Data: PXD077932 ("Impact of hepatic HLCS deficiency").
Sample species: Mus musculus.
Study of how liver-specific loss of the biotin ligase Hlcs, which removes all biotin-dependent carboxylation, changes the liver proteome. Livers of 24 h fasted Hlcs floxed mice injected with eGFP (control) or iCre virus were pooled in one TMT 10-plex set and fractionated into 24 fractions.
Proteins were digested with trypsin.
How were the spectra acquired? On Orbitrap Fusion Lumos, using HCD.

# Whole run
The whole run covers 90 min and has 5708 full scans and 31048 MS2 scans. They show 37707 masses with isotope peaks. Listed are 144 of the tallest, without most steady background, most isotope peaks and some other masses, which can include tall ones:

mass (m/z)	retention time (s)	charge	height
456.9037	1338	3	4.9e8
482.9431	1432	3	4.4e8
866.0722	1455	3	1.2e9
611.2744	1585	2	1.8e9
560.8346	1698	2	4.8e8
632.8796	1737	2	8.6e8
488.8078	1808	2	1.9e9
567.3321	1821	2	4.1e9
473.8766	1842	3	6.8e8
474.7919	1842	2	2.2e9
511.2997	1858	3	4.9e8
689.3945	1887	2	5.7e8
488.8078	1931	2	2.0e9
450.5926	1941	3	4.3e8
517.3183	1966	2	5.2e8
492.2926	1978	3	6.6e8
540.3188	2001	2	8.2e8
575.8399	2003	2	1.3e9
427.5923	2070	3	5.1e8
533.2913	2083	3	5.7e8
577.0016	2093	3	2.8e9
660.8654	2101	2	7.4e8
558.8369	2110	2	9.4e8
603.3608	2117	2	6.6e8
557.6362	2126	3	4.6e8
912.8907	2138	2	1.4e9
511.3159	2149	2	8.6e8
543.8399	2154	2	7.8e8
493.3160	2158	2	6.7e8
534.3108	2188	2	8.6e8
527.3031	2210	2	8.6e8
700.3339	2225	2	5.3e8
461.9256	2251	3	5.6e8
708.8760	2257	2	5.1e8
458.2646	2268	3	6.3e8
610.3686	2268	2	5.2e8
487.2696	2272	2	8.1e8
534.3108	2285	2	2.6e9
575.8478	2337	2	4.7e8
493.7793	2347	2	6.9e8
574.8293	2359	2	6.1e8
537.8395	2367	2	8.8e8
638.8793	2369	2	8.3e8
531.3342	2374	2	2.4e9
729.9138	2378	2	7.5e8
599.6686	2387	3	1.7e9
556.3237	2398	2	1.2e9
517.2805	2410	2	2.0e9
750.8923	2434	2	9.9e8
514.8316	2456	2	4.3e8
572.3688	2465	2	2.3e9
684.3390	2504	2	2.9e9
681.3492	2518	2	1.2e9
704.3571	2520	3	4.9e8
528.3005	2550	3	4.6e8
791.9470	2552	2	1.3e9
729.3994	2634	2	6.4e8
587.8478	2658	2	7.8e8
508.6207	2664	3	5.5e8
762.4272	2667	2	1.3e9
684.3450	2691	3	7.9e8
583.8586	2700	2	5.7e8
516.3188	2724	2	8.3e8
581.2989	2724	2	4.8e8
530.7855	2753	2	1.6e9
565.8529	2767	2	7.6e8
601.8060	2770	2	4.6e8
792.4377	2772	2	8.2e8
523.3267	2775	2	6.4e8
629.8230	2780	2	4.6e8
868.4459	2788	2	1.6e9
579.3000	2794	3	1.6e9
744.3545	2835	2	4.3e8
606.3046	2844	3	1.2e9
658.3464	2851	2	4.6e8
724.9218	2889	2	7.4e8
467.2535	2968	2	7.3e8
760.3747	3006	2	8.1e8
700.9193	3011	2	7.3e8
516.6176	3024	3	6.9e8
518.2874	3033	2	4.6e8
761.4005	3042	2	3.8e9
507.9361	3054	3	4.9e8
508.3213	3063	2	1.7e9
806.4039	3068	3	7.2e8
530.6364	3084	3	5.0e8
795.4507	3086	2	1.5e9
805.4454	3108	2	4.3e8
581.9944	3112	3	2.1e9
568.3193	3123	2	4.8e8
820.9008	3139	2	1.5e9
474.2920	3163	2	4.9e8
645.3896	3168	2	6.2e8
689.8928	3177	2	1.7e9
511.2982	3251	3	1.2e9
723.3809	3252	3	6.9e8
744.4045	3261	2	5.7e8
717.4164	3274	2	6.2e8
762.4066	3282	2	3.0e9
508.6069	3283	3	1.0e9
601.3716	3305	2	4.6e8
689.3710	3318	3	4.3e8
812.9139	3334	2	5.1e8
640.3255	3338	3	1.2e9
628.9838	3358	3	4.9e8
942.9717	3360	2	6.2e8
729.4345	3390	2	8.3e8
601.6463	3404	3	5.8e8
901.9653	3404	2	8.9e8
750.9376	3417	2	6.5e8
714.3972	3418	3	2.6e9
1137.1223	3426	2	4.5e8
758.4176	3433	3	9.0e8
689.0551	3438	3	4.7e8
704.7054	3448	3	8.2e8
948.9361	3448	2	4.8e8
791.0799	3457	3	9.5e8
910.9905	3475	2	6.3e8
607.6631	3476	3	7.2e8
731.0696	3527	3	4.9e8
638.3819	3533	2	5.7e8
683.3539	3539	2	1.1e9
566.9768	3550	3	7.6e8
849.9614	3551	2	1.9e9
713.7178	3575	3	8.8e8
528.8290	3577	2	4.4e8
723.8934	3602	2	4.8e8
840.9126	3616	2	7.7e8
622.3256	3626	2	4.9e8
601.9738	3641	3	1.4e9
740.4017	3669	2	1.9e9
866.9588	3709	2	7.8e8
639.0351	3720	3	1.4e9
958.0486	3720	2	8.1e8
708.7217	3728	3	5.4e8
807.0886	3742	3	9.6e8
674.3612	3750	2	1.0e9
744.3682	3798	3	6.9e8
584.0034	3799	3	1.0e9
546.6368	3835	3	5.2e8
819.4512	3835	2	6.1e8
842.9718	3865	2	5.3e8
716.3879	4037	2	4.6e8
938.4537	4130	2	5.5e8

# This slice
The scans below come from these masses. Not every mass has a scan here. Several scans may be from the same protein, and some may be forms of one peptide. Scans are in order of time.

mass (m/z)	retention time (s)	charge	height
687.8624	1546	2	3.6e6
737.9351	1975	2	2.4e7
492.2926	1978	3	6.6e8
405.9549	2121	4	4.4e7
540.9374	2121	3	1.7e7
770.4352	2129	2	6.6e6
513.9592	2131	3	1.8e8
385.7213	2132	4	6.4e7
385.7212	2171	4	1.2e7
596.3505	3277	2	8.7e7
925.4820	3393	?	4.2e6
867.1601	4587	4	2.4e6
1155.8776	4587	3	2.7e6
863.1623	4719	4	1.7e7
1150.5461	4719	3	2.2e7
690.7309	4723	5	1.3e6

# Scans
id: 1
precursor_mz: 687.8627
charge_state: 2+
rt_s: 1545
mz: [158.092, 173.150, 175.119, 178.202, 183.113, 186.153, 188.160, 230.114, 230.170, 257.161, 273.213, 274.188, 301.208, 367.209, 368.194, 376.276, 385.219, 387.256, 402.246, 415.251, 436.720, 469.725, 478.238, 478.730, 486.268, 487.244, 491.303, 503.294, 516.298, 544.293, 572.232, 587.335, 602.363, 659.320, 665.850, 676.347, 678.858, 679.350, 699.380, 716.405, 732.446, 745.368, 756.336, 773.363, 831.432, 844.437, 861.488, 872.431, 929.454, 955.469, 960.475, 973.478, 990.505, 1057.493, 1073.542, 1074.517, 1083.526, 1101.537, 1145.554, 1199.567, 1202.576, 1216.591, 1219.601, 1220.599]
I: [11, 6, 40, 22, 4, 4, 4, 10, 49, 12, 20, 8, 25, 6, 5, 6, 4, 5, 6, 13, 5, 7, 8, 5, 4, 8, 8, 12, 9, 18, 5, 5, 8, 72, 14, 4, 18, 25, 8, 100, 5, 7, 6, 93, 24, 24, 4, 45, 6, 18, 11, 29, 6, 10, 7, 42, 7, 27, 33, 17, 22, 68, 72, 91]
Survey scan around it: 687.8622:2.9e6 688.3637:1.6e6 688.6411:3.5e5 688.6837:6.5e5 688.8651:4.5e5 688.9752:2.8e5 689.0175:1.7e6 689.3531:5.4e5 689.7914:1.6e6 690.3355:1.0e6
Proposed peptide: [TMT6plex]-ANEDNVTQVR (99%)
From: Catalase (Cat, P24270)
Peak assignments:
y6+ 716.405
b5+ 773.363
b4+ 659.320
tag ion 230.170
b6+ 872.431
y9+ 1074.517
y1+ 175.119
b7+ 973.478
b8+ 1101.537
precursor-NH3++ 679.350
b1+ 301.208
y7+ 831.432
a6+ 844.437
a1+ 273.213
b3+ 544.293
precursor-H2O++ 678.858
b7-H2O+ 955.469
b2+ 415.251
y4+ 503.294
y2-NH3+ 257.161
y8+ 960.475
y1-NH3+ 158.092
y9-NH3+ 1057.493
internal TQ 230.114
a3+ 516.298
y5+ 602.363
y6-NH3+ 699.380
y2+ 274.188
a8+ 1073.542
b8-H2O+ 1083.526
a5+ 745.368
b5-NH3+ 756.336
y3+ 402.246
a2+ 387.256
y4-NH3+ 486.268
y3-NH3+ 385.219

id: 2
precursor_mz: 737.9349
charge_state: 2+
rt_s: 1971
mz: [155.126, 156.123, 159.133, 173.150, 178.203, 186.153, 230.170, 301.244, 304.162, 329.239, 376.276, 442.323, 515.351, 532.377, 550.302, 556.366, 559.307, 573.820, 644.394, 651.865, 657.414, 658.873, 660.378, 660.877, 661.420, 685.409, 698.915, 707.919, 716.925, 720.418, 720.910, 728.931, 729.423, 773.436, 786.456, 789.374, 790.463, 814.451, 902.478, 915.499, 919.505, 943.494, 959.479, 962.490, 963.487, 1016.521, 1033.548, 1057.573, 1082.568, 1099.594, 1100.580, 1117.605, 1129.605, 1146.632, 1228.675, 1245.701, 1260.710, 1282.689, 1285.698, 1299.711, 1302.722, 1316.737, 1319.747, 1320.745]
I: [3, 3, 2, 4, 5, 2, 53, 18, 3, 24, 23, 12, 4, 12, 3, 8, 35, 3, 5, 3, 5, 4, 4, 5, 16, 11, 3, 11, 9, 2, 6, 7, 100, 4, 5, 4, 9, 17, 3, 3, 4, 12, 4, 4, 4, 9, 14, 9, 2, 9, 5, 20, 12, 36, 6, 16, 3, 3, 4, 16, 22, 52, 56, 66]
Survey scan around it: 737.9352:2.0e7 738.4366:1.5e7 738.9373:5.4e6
Proposed peptide: [TMT6plex]-VLNEEERK[TMT6plex] (99%)
From: Catalase (Cat, P24270)
Peak assignments:
precursor-NH3++ 729.423
tag ion 230.170
y7+ 1146.632
b1+ 329.239
y1+ 376.276
a1+ 301.244
b5+ 814.451
y3+ 661.420
y6+ 1033.548
y7-NH3+ 1129.605
y2+ 532.377
b6+ 943.494
b2+ 442.323
b4+ 685.409
b7+ 1099.594
y4+ 790.463
y6-NH3+ 1016.521
b3+ 556.366
precursor-H2O++ 728.931
y3-NH3+ 644.394
a4+ 657.414
a5+ 786.456
y5+ 919.505
y2-NH3+ 515.351
y4-NH3+ 773.436
b7++ 550.302
y5-NH3+ 902.478
a6+ 915.499
y7++ 573.820
b7-NH3+ 1082.568

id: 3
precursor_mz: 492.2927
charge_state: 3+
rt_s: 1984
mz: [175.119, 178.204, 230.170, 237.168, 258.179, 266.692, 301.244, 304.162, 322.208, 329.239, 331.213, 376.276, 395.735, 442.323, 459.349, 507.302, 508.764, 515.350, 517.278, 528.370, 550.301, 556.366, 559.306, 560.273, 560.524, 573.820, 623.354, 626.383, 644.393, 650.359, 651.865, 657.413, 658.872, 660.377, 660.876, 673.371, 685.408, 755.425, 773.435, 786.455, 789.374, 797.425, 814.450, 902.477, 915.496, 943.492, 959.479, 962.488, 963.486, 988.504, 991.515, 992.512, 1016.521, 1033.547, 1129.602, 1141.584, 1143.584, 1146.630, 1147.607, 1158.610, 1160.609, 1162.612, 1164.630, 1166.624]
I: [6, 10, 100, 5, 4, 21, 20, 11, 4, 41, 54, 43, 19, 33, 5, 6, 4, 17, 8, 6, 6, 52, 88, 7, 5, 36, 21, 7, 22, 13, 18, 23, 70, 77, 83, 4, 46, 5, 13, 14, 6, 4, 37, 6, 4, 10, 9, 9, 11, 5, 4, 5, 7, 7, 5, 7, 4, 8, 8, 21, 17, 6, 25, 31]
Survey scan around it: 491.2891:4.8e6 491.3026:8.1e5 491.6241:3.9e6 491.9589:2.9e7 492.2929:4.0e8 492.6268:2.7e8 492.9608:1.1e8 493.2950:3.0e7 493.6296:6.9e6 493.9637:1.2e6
The same neutral mass as scan 2, in a different charge state and at about the same time. Recurring here: scan 2's b4+, b5+, b6+, b7++, y1+, y6+, y7+ and y7++.
Proposed peptide: [TMT6plex]-VLNEEERK[TMT6plex] (99%)
From: Catalase (Cat, P24270)
Peak assignments:
tag ion 230.170
y3++ 331.213
b3+ 556.366
b4+ 685.408
y1+ 376.276
b1+ 329.239
b5+ 814.450
y7++ 573.820
b2+ 442.323
a4+ 657.413
y3-NH3+ 644.393
y2++ 266.692
a1+ 301.244
y4++ 395.735
y2-NH3+ 515.350
a5+ 786.455
y4-NH3+ 773.435
b6+ 943.492
y7+ 1146.630
y6++ 517.278
y6-NH3+ 1016.521
y6+ 1033.547
y5-NH3+ 902.477
a3+ 528.370
b7++ 550.301
y7-NH3+ 1129.602
b5-NH3+ 797.425
a6+ 915.496
y2-NH3++ 258.179
y3-H2O++ 322.208
y6-NH3++ 508.764

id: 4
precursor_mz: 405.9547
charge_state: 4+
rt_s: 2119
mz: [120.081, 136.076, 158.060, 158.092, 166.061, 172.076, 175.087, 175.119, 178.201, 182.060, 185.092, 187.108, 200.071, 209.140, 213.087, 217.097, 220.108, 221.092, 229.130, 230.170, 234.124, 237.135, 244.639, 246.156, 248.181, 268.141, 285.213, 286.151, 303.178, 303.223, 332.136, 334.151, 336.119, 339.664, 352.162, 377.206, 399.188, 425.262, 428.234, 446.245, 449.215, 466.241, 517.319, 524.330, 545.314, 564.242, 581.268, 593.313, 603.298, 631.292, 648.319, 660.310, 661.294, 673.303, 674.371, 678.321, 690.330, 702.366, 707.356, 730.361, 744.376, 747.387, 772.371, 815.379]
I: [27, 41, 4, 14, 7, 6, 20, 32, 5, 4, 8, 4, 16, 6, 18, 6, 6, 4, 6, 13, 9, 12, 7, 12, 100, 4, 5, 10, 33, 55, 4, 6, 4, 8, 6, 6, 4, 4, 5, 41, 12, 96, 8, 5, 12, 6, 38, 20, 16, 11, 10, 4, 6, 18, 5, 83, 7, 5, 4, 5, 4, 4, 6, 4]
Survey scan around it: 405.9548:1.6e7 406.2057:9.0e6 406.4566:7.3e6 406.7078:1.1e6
Proposed peptide: [TMT6plex]-NFTDVHPDYGAR (99%)
From: Catalase (Cat, P24270)
Peak assignments:
y4+ 466.241
y6+ 678.321
Imm-Y 136.076
y5+ 581.268
y3+ 303.178
y1+ 175.119
Imm-F 120.081
internal PD 213.087
y1-NH3+ 158.092
tag ion 230.170
y2+ 246.156
y4-NH3+ 449.215
internal VH 237.135
y3-NH3+ 286.151
y6++ 339.664
internal PD-CO 185.092
b4-NH3+ 690.330
y2-NH3+ 229.130
y6-NH3+ 661.294
y5-NH3+ 564.242
internal DVH 352.162
internal VH-CO 209.140
internal YG 221.092
y6-H2O+ 660.310
internal DYG 336.119
b4+ 707.356
y7-H2O++ 399.188
y7+ 815.379

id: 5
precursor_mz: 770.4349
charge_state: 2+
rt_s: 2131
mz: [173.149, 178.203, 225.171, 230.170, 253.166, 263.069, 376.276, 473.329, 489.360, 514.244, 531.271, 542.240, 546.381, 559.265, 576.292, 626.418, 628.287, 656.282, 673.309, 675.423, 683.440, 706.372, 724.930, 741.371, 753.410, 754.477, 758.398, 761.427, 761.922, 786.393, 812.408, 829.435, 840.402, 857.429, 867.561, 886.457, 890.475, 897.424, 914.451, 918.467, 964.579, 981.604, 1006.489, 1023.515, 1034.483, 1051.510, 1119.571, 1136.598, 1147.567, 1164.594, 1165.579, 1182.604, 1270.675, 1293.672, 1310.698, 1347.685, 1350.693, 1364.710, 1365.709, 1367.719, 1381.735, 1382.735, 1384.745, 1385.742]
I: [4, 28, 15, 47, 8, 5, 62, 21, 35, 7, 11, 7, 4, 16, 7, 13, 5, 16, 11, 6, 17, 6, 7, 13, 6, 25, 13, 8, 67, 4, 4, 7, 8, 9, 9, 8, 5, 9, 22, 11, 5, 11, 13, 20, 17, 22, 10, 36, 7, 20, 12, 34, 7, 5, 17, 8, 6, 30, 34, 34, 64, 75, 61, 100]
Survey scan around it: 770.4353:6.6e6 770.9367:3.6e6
Proposed peptide: RLC[Carbamidomethyl]ENIAGHLK[TMT6plex] (99%)
From: Catalase (Cat, P24270)
Peak assignments:
precursor-NH3++ 761.922
y1+ 376.276
tag ion 230.170
a10+ 1136.598
y2+ 489.360
y5+ 754.477
b9+ 1051.510
b8+ 914.451
a9+ 1023.515
b10+ 1164.594
y4+ 683.440
b9-NH3+ 1034.483
b4+ 559.265
b5-NH3+ 656.282
a6+ 758.398
y3+ 626.418
b5+ 673.309
a4+ 531.271
y7+ 981.604
b7+ 857.429
y6+ 867.561
b8-NH3+ 897.424
precursor-H2O++ 761.427
b2-NH3+ 253.166
b7-NH3+ 840.402
a8+ 886.457
a7+ 829.435
b4-NH3+ 542.240
b10-NH3+ 1147.567
y9+ 1270.675
y7-NH3+ 964.579
b6+ 786.393

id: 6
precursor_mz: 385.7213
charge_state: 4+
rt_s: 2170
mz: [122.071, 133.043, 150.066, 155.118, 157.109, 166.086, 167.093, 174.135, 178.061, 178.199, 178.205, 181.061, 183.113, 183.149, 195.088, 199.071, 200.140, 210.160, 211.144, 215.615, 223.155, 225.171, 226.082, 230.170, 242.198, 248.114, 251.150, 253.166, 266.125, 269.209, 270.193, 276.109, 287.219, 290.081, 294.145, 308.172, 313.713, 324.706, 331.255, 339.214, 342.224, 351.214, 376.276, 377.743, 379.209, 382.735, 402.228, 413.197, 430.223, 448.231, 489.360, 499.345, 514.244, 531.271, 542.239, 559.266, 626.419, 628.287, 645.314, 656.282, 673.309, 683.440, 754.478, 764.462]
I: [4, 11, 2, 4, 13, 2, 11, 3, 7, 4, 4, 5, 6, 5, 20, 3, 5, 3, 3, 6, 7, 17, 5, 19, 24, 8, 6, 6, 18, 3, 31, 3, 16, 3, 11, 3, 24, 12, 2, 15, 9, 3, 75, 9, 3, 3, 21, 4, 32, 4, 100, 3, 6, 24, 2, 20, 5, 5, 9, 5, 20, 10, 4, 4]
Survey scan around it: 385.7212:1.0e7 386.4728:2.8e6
The same neutral mass as scan 5, in a different charge state. Recurring here: that scan's b4+, b5+, y1+, y2+, y3+, y4+ and y5+.
Proposed peptide: RLC[Carbamidomethyl]ENIAGHLK[TMT6plex] (99%)
From: Catalase (Cat, P24270)
Peak assignments:
y2+ 489.360
y1+ 376.276
b3+ 430.223
b2+ 270.193
a4+ 531.271
y3++ 313.713
a2+ 242.198
a3+ 402.228
internal GH 195.088
b5+ 673.309
b4+ 559.266
tag ion 230.170
internal AGH 266.125
internal GH-CO 167.093
Imm-C(cam) 133.043
y4+ 683.440
y5++ 377.743
a5+ 645.314
y4++ 342.224
internal HL-CO 223.155
b3++ 215.615
internal HL 251.150
b2-NH3+ 253.166
y3+ 626.419
b5-NH3+ 656.282
y5+ 754.478
b3-NH3+ 413.197
internal GHL 308.172
internal IAGH 379.209
internal C[Carbamidomethyl]E 290.081
b4-NH3+ 542.239

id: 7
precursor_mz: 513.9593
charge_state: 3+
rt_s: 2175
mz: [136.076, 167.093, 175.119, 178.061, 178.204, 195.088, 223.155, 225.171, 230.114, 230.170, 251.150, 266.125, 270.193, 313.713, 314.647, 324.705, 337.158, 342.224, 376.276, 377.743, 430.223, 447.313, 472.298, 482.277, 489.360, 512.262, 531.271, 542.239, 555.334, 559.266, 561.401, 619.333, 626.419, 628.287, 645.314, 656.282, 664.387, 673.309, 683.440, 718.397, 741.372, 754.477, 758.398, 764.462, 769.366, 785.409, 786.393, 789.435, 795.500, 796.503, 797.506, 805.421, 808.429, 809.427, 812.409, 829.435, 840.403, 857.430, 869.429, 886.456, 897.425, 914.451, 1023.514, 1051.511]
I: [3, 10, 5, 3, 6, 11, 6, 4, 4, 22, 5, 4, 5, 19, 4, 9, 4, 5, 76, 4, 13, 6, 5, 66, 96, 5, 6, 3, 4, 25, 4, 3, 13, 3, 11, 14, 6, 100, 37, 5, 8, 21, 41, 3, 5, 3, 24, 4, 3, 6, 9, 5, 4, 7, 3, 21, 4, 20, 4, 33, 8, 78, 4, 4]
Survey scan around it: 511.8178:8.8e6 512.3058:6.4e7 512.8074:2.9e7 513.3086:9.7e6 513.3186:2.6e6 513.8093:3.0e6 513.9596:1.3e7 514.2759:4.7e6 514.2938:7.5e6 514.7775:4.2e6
The same neutral mass as scan 6, in a different charge state and at about the same time. The peaks in common include scan 6's y1+, y2+, y3+, y3++, y4+, y4++, y5+ and y5++.
Proposed peptide: RLC[Carbamidomethyl]ENIAGHLK[TMT6plex] (99%)
From: Catalase (Cat, P24270)
Peak assignments:
b5+ 673.309
y2+ 489.360
b8+ 914.451
y1+ 376.276
a6+ 758.398
y4+ 683.440
a8+ 886.456
b4+ 559.266
b6+ 786.393
tag ion 230.170
y5+ 754.477
a7+ 829.435
b7+ 857.430
y3++ 313.713
b5-NH3+ 656.282
y3+ 626.419
b3+ 430.223
internal GH 195.088
a5+ 645.314
internal GH-CO 167.093
b8-NH3+ 897.425
internal HL-CO 223.155
a4+ 531.271
y4++ 342.224
b6-NH3+ 769.366
internal HL 251.150
b2+ 270.193
internal AGH 266.125
b9+ 1051.511
b7-NH3+ 840.403
a9+ 1023.514
b5++ 337.158
y5++ 377.743
b4-NH3+ 542.239

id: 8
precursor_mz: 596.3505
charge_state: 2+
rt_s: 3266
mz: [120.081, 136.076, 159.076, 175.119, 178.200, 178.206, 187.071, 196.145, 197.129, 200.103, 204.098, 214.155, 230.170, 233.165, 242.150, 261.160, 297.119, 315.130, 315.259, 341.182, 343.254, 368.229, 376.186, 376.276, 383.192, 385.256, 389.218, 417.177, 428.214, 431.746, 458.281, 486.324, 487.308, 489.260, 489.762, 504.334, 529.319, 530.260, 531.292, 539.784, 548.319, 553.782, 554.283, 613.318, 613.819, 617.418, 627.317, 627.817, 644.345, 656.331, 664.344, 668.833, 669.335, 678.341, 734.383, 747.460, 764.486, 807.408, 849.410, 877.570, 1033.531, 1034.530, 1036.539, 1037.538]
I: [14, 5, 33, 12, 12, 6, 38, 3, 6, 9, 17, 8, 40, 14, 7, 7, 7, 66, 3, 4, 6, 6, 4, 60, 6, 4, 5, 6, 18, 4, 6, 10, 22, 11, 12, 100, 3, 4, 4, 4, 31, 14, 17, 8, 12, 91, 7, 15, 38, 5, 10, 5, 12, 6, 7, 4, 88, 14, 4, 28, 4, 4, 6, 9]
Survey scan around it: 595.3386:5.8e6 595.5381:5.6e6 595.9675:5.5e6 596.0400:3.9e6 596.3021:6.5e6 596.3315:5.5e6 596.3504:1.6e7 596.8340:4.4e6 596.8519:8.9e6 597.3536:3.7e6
Proposed peptide: DAQLFIQK[TMT6plex] (99%)
From: Catalase (Cat, P24270)
Peak assignments:
y2+ 504.334
y3+ 617.418
y4+ 764.486
b3+ 315.130
y1+ 376.276
tag ion 230.170
b2+ 187.071
a2+ 159.076
y5+ 877.570
y2-NH3+ 487.308
b4+ 428.214
Imm-F 120.081
internal LF-CO 233.165
y2-H2O+ 486.324
internal AQ 200.103
internal QL-CO 214.155
internal LF 261.160
b3-H2O+ 297.119
internal QL 242.150
internal QLF 389.218
y4-NH3+ 747.460

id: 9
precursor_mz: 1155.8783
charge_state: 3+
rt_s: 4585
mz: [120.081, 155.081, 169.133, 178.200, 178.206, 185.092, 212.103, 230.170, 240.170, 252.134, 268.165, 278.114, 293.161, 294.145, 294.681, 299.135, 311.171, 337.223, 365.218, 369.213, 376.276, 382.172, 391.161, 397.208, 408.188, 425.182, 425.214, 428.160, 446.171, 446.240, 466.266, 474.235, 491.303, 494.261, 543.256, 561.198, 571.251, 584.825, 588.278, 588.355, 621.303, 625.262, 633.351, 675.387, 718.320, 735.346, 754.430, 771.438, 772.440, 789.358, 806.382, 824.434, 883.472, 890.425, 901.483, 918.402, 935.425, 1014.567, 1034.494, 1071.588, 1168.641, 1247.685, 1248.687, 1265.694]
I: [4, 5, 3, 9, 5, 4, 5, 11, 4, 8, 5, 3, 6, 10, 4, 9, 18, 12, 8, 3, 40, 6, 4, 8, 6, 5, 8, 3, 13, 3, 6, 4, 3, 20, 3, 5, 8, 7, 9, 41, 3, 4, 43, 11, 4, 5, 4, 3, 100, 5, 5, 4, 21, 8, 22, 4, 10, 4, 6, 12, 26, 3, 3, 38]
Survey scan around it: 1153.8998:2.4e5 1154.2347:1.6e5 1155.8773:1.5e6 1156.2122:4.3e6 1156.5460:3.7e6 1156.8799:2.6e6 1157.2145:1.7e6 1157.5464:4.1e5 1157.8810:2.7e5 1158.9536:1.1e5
Proposed peptide: NPVNYFAEVEQM[Oxidation]AFDPSNMPPGIEPSPDK[TMT6plex] (65%); else NPVNYFAEVEQMAFDPSNM[Oxidation]PPGIEPSPDK[TMT6plex] (30%)
From: Catalase (Cat, P24270)
Peak assignments (first sequence):
y5+ 772.440
y10++ 633.351
y3+ 588.355
y1+ 376.276
y10+ 1265.694
y9+ 1168.641
y6+ 901.483
y6-H2O+ 883.472
internal PPGIE 494.261
b3+ 311.171
y8+ 1071.588
tag ion 230.170
y4+ 675.387
b8+ 935.425
b3-NH3+ 294.145
b5+ 588.278
internal PSN 299.135
internal PPGI 365.218
b5-NH3+ 571.251
internal PGIE 397.208
b4+ 425.214
internal PPG 252.134
y9++ 584.825
b4-NH3+ 408.188
b9+ 1034.494
b3-H2O+ 293.161
internal PG 155.081
b7-NH3+ 789.358
b7+ 806.382
internal PGI 268.165
b2+ 212.103
internal NYF 425.182
b6+ 735.346
b6-NH3+ 718.320
internal PVNY 474.235
Imm-F 120.081
b8-NH3+ 918.402
internal PS 185.092
y5-H2O+ 754.430
y7+ 1014.567
y3++ 294.681
internal NY 278.114
y10-H2O+ isotope 1248.687
y2+ 491.303
y10-H2O+ 1247.685
internal PVNYF 621.303

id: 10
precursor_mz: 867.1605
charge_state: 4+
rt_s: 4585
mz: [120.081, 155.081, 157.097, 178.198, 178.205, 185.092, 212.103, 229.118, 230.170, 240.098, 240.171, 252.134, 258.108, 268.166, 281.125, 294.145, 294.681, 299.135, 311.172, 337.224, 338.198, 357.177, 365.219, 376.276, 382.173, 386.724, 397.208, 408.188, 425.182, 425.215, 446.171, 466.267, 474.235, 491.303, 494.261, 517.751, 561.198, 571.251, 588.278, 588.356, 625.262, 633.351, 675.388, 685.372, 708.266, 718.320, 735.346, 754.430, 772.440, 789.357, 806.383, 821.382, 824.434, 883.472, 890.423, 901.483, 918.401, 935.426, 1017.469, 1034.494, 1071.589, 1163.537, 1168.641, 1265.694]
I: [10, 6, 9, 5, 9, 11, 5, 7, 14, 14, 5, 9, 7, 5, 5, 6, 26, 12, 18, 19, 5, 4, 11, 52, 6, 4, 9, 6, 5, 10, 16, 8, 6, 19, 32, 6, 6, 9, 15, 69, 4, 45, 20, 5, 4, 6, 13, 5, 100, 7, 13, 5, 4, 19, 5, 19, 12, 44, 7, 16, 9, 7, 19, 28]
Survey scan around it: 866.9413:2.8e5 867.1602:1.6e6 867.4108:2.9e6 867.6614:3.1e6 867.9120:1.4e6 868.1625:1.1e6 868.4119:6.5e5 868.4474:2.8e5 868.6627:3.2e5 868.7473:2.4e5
Proposed peptide: NPVNYFAEVEQM[Oxidation]AFDPSNMPPGIEPSPDK[TMT6plex] (55%); else NPVNYFAEVEQMAFDPSNM[Oxidation]PPGIEPSPDK[TMT6plex] (40%)
From: Catalase (Cat, P24270)
Peak assignments (first sequence):
y5+ 772.440
y3+ 588.356
y1+ 376.276
y10++ 633.351
b8+ 935.426
internal PPGIE 494.261
y10+ 1265.694
y3++ 294.681
y4+ 675.388
y2+ 491.303
y9+ 1168.641
y6+ 901.483
y6-H2O+ 883.472
b3+ 311.172
b9+ 1034.494
b5+ 588.278
internal EQ-H2O 240.098
tag ion 230.170
b6+ 735.346
b7+ 806.383
internal PSN 299.135
b8-NH3+ 918.401
internal PPGI 365.219
internal PS 185.092
Imm-F 120.081
b4+ 425.215
internal PS-CO 157.097
internal PGIE 397.208
b5-NH3+ 571.251
internal PPG 252.134
y8+ 1071.589
internal EQ 258.108
internal EV 229.118
b10+ 1163.537
b7-NH3+ 789.357
b9-NH3+ 1017.469
b3-NH3+ 294.145
b4-NH3+ 408.188
internal PG 155.081
internal PVNY 474.235
b6-NH3+ 718.320
y4++ 338.198
b2+ 212.103
internal PSN-H2O 281.125
internal PGI 268.166
y5-H2O+ 754.430
internal NYF 425.182
y5++ 386.724
internal VEQ 357.177

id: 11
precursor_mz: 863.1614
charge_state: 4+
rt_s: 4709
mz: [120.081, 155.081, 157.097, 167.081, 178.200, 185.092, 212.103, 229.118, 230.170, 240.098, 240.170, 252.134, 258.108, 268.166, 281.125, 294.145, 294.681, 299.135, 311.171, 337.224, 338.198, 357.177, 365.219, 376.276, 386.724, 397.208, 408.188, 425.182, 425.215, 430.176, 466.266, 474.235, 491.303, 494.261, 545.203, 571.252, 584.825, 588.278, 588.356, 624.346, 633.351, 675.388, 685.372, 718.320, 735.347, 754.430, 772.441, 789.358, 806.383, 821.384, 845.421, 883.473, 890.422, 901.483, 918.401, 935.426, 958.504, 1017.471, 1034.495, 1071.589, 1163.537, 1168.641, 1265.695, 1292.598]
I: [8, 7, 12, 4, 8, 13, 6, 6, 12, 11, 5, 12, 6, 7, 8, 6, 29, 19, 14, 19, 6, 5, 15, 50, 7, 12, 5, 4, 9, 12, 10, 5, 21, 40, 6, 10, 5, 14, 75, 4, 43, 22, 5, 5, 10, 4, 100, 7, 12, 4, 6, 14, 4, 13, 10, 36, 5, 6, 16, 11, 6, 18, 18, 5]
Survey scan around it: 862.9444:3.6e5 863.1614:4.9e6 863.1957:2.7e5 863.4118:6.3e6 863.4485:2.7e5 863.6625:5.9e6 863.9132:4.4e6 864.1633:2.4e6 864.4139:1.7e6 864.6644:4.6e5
Proposed peptide: NPVNYFAEVEQMAFDPSNMPPGIEPSPDK[TMT6plex] (99%)
From: Catalase (Cat, P24270)
Peak assignments:
y5+ 772.441
y3+ 588.356
y1+ 376.276
y10++ 633.351
internal PPGIE 494.261
b8+ 935.426
y3++ 294.681
y4+ 675.388
y2+ 491.303
internal PSN 299.135
y9+ 1168.641
y10+ 1265.695
b9+ 1034.495
internal PPGI 365.219
b5+ 588.278
y6-H2O+ 883.473
b3+ 311.171
y6+ 901.483
internal PS 185.092
internal PPG 252.134
b7+ 806.383
tag ion 230.170
internal PGIE 397.208
internal PS-CO 157.097
internal PSNM 430.176
y8+ 1071.589
internal EQ-H2O 240.098
b6+ 735.347
b5-NH3+ 571.252
b8-NH3+ 918.401
b4+ 425.215
Imm-F 120.081
internal PSN-H2O 281.125
internal PGI 268.166
internal PG 155.081
y5++ 386.724
b7-NH3+ 789.358
b10+ 1163.537
internal EQ 258.108
b3-NH3+ 294.145
b9-NH3+ 1017.471
b2+ 212.103
internal EV 229.118
y4++ 338.198
b4-NH3+ 408.188
b6-NH3+ 718.320
internal PVNY 474.235
y9++ 584.825
internal VEQ 357.177
y5-H2O+ 754.430
internal NYF 425.182
y10-H2O++ 624.346
internal PS-H2O 167.081

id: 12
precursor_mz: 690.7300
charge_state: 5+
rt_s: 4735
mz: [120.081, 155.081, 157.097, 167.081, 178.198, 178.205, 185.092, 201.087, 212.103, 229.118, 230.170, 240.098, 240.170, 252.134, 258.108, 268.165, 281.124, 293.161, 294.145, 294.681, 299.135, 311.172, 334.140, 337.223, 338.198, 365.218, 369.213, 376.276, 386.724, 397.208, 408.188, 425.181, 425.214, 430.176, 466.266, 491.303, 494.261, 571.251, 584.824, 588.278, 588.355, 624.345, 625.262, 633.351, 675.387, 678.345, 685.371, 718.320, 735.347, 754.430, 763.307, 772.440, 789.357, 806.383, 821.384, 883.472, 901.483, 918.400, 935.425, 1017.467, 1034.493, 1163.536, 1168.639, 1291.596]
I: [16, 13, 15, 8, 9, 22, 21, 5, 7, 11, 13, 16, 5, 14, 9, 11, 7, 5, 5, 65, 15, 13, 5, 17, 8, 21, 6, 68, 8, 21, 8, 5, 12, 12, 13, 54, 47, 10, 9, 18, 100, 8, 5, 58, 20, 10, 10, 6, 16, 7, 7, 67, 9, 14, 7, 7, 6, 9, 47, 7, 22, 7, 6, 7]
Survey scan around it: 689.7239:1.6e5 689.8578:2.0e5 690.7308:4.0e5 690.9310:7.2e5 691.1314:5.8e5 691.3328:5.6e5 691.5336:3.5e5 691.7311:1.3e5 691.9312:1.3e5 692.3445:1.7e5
Same neutral mass as scan 11, at another charge and at about the same time. Recurring here: that scan's y4+, y4++, y5+, y5++, y6+, y9+, y9++ and y10++.
Proposed peptide: NPVNYFAEVEQMAFDPSNMPPGIEPSPDK[TMT6plex] (99%)
From: Catalase (Cat, P24270)
Peak assignments:
y3+ 588.355
y1+ 376.276
y5+ 772.440
y3++ 294.681
y10++ 633.351
y2+ 491.303
b8+ 935.425
internal PPGIE 494.261
b9+ 1034.493
internal PS 185.092
internal PPGI 365.218
internal PGIE 397.208
y4+ 675.387
b5+ 588.278
b6+ 735.347
Imm-F 120.081
internal EQ-H2O 240.098
internal PS-CO 157.097
internal PSN 299.135
b7+ 806.383
internal PPG 252.134
internal PG 155.081
tag ion 230.170
b3+ 311.172
b4+ 425.214
internal PSNM 430.176
internal PGI 268.165
internal EV 229.118
b5-NH3+ 571.251
b8-NH3+ 918.400
internal EQ 258.108
y9++ 584.824
b7-NH3+ 789.357
internal PS-H2O 167.081
y10-H2O++ 624.345
y5++ 386.724
y4++ 338.198
b4-NH3+ 408.188
b10+ 1163.536
y6-H2O+ 883.472
b2+ 212.103
y5-H2O+ 754.430
b9-NH3+ 1017.467
b11+ 1291.596
internal PSN-H2O 281.124
y9+ 1168.639
b6-NH3+ 718.320
y6+ 901.483
internal NYF 425.181
b3-NH3+ 294.145
b3-H2O+ 293.161
internal AE 201.087
internal AFD 334.140

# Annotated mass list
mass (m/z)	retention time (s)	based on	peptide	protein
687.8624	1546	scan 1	[TMT6plex]-ANEDNVTQVR	Cat
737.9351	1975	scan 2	[TMT6plex]-VLNEEERK[TMT6plex]	Cat
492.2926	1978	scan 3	[TMT6plex]-VLNEEERK[TMT6plex]	Cat
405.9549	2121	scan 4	[TMT6plex]-NFTDVHPDYGAR	Cat
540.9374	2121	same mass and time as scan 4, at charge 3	[TMT6plex]-NFTDVHPDYGAR	Cat
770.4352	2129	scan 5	RLC[Carbamidomethyl]ENIAGHLK[TMT6plex]	Cat
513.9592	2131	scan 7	RLC[Carbamidomethyl]ENIAGHLK[TMT6plex]	Cat
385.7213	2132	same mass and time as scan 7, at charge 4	RLC[Carbamidomethyl]ENIAGHLK[TMT6plex]	Cat
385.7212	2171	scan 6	RLC[Carbamidomethyl]ENIAGHLK[TMT6plex]	Cat
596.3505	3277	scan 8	DAQLFIQK[TMT6plex]	Cat
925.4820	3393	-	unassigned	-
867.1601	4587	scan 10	NPVNYFAEVEQM[Oxidation]AFDPSNMPPGIEPSPDK[TMT6plex] (site uncertain)	Cat
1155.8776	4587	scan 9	NPVNYFAEVEQM[Oxidation]AFDPSNMPPGIEPSPDK[TMT6plex] (site uncertain)	Cat
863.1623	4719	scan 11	NPVNYFAEVEQMAFDPSNMPPGIEPSPDK[TMT6plex]	Cat
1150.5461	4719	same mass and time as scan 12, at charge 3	NPVNYFAEVEQMAFDPSNMPPGIEPSPDK[TMT6plex]	Cat
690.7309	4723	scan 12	NPVNYFAEVEQMAFDPSNMPPGIEPSPDK[TMT6plex]	Cat

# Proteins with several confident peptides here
- Scans 1, 2, 3, 4, 5, 6, 7, 8, 9, 10, 11 and 12: 6 peptides of Catalase (Cat, P24270). These scans cover residues 321-349, 435-444, 450-476 and 481-492 of its 527 residues.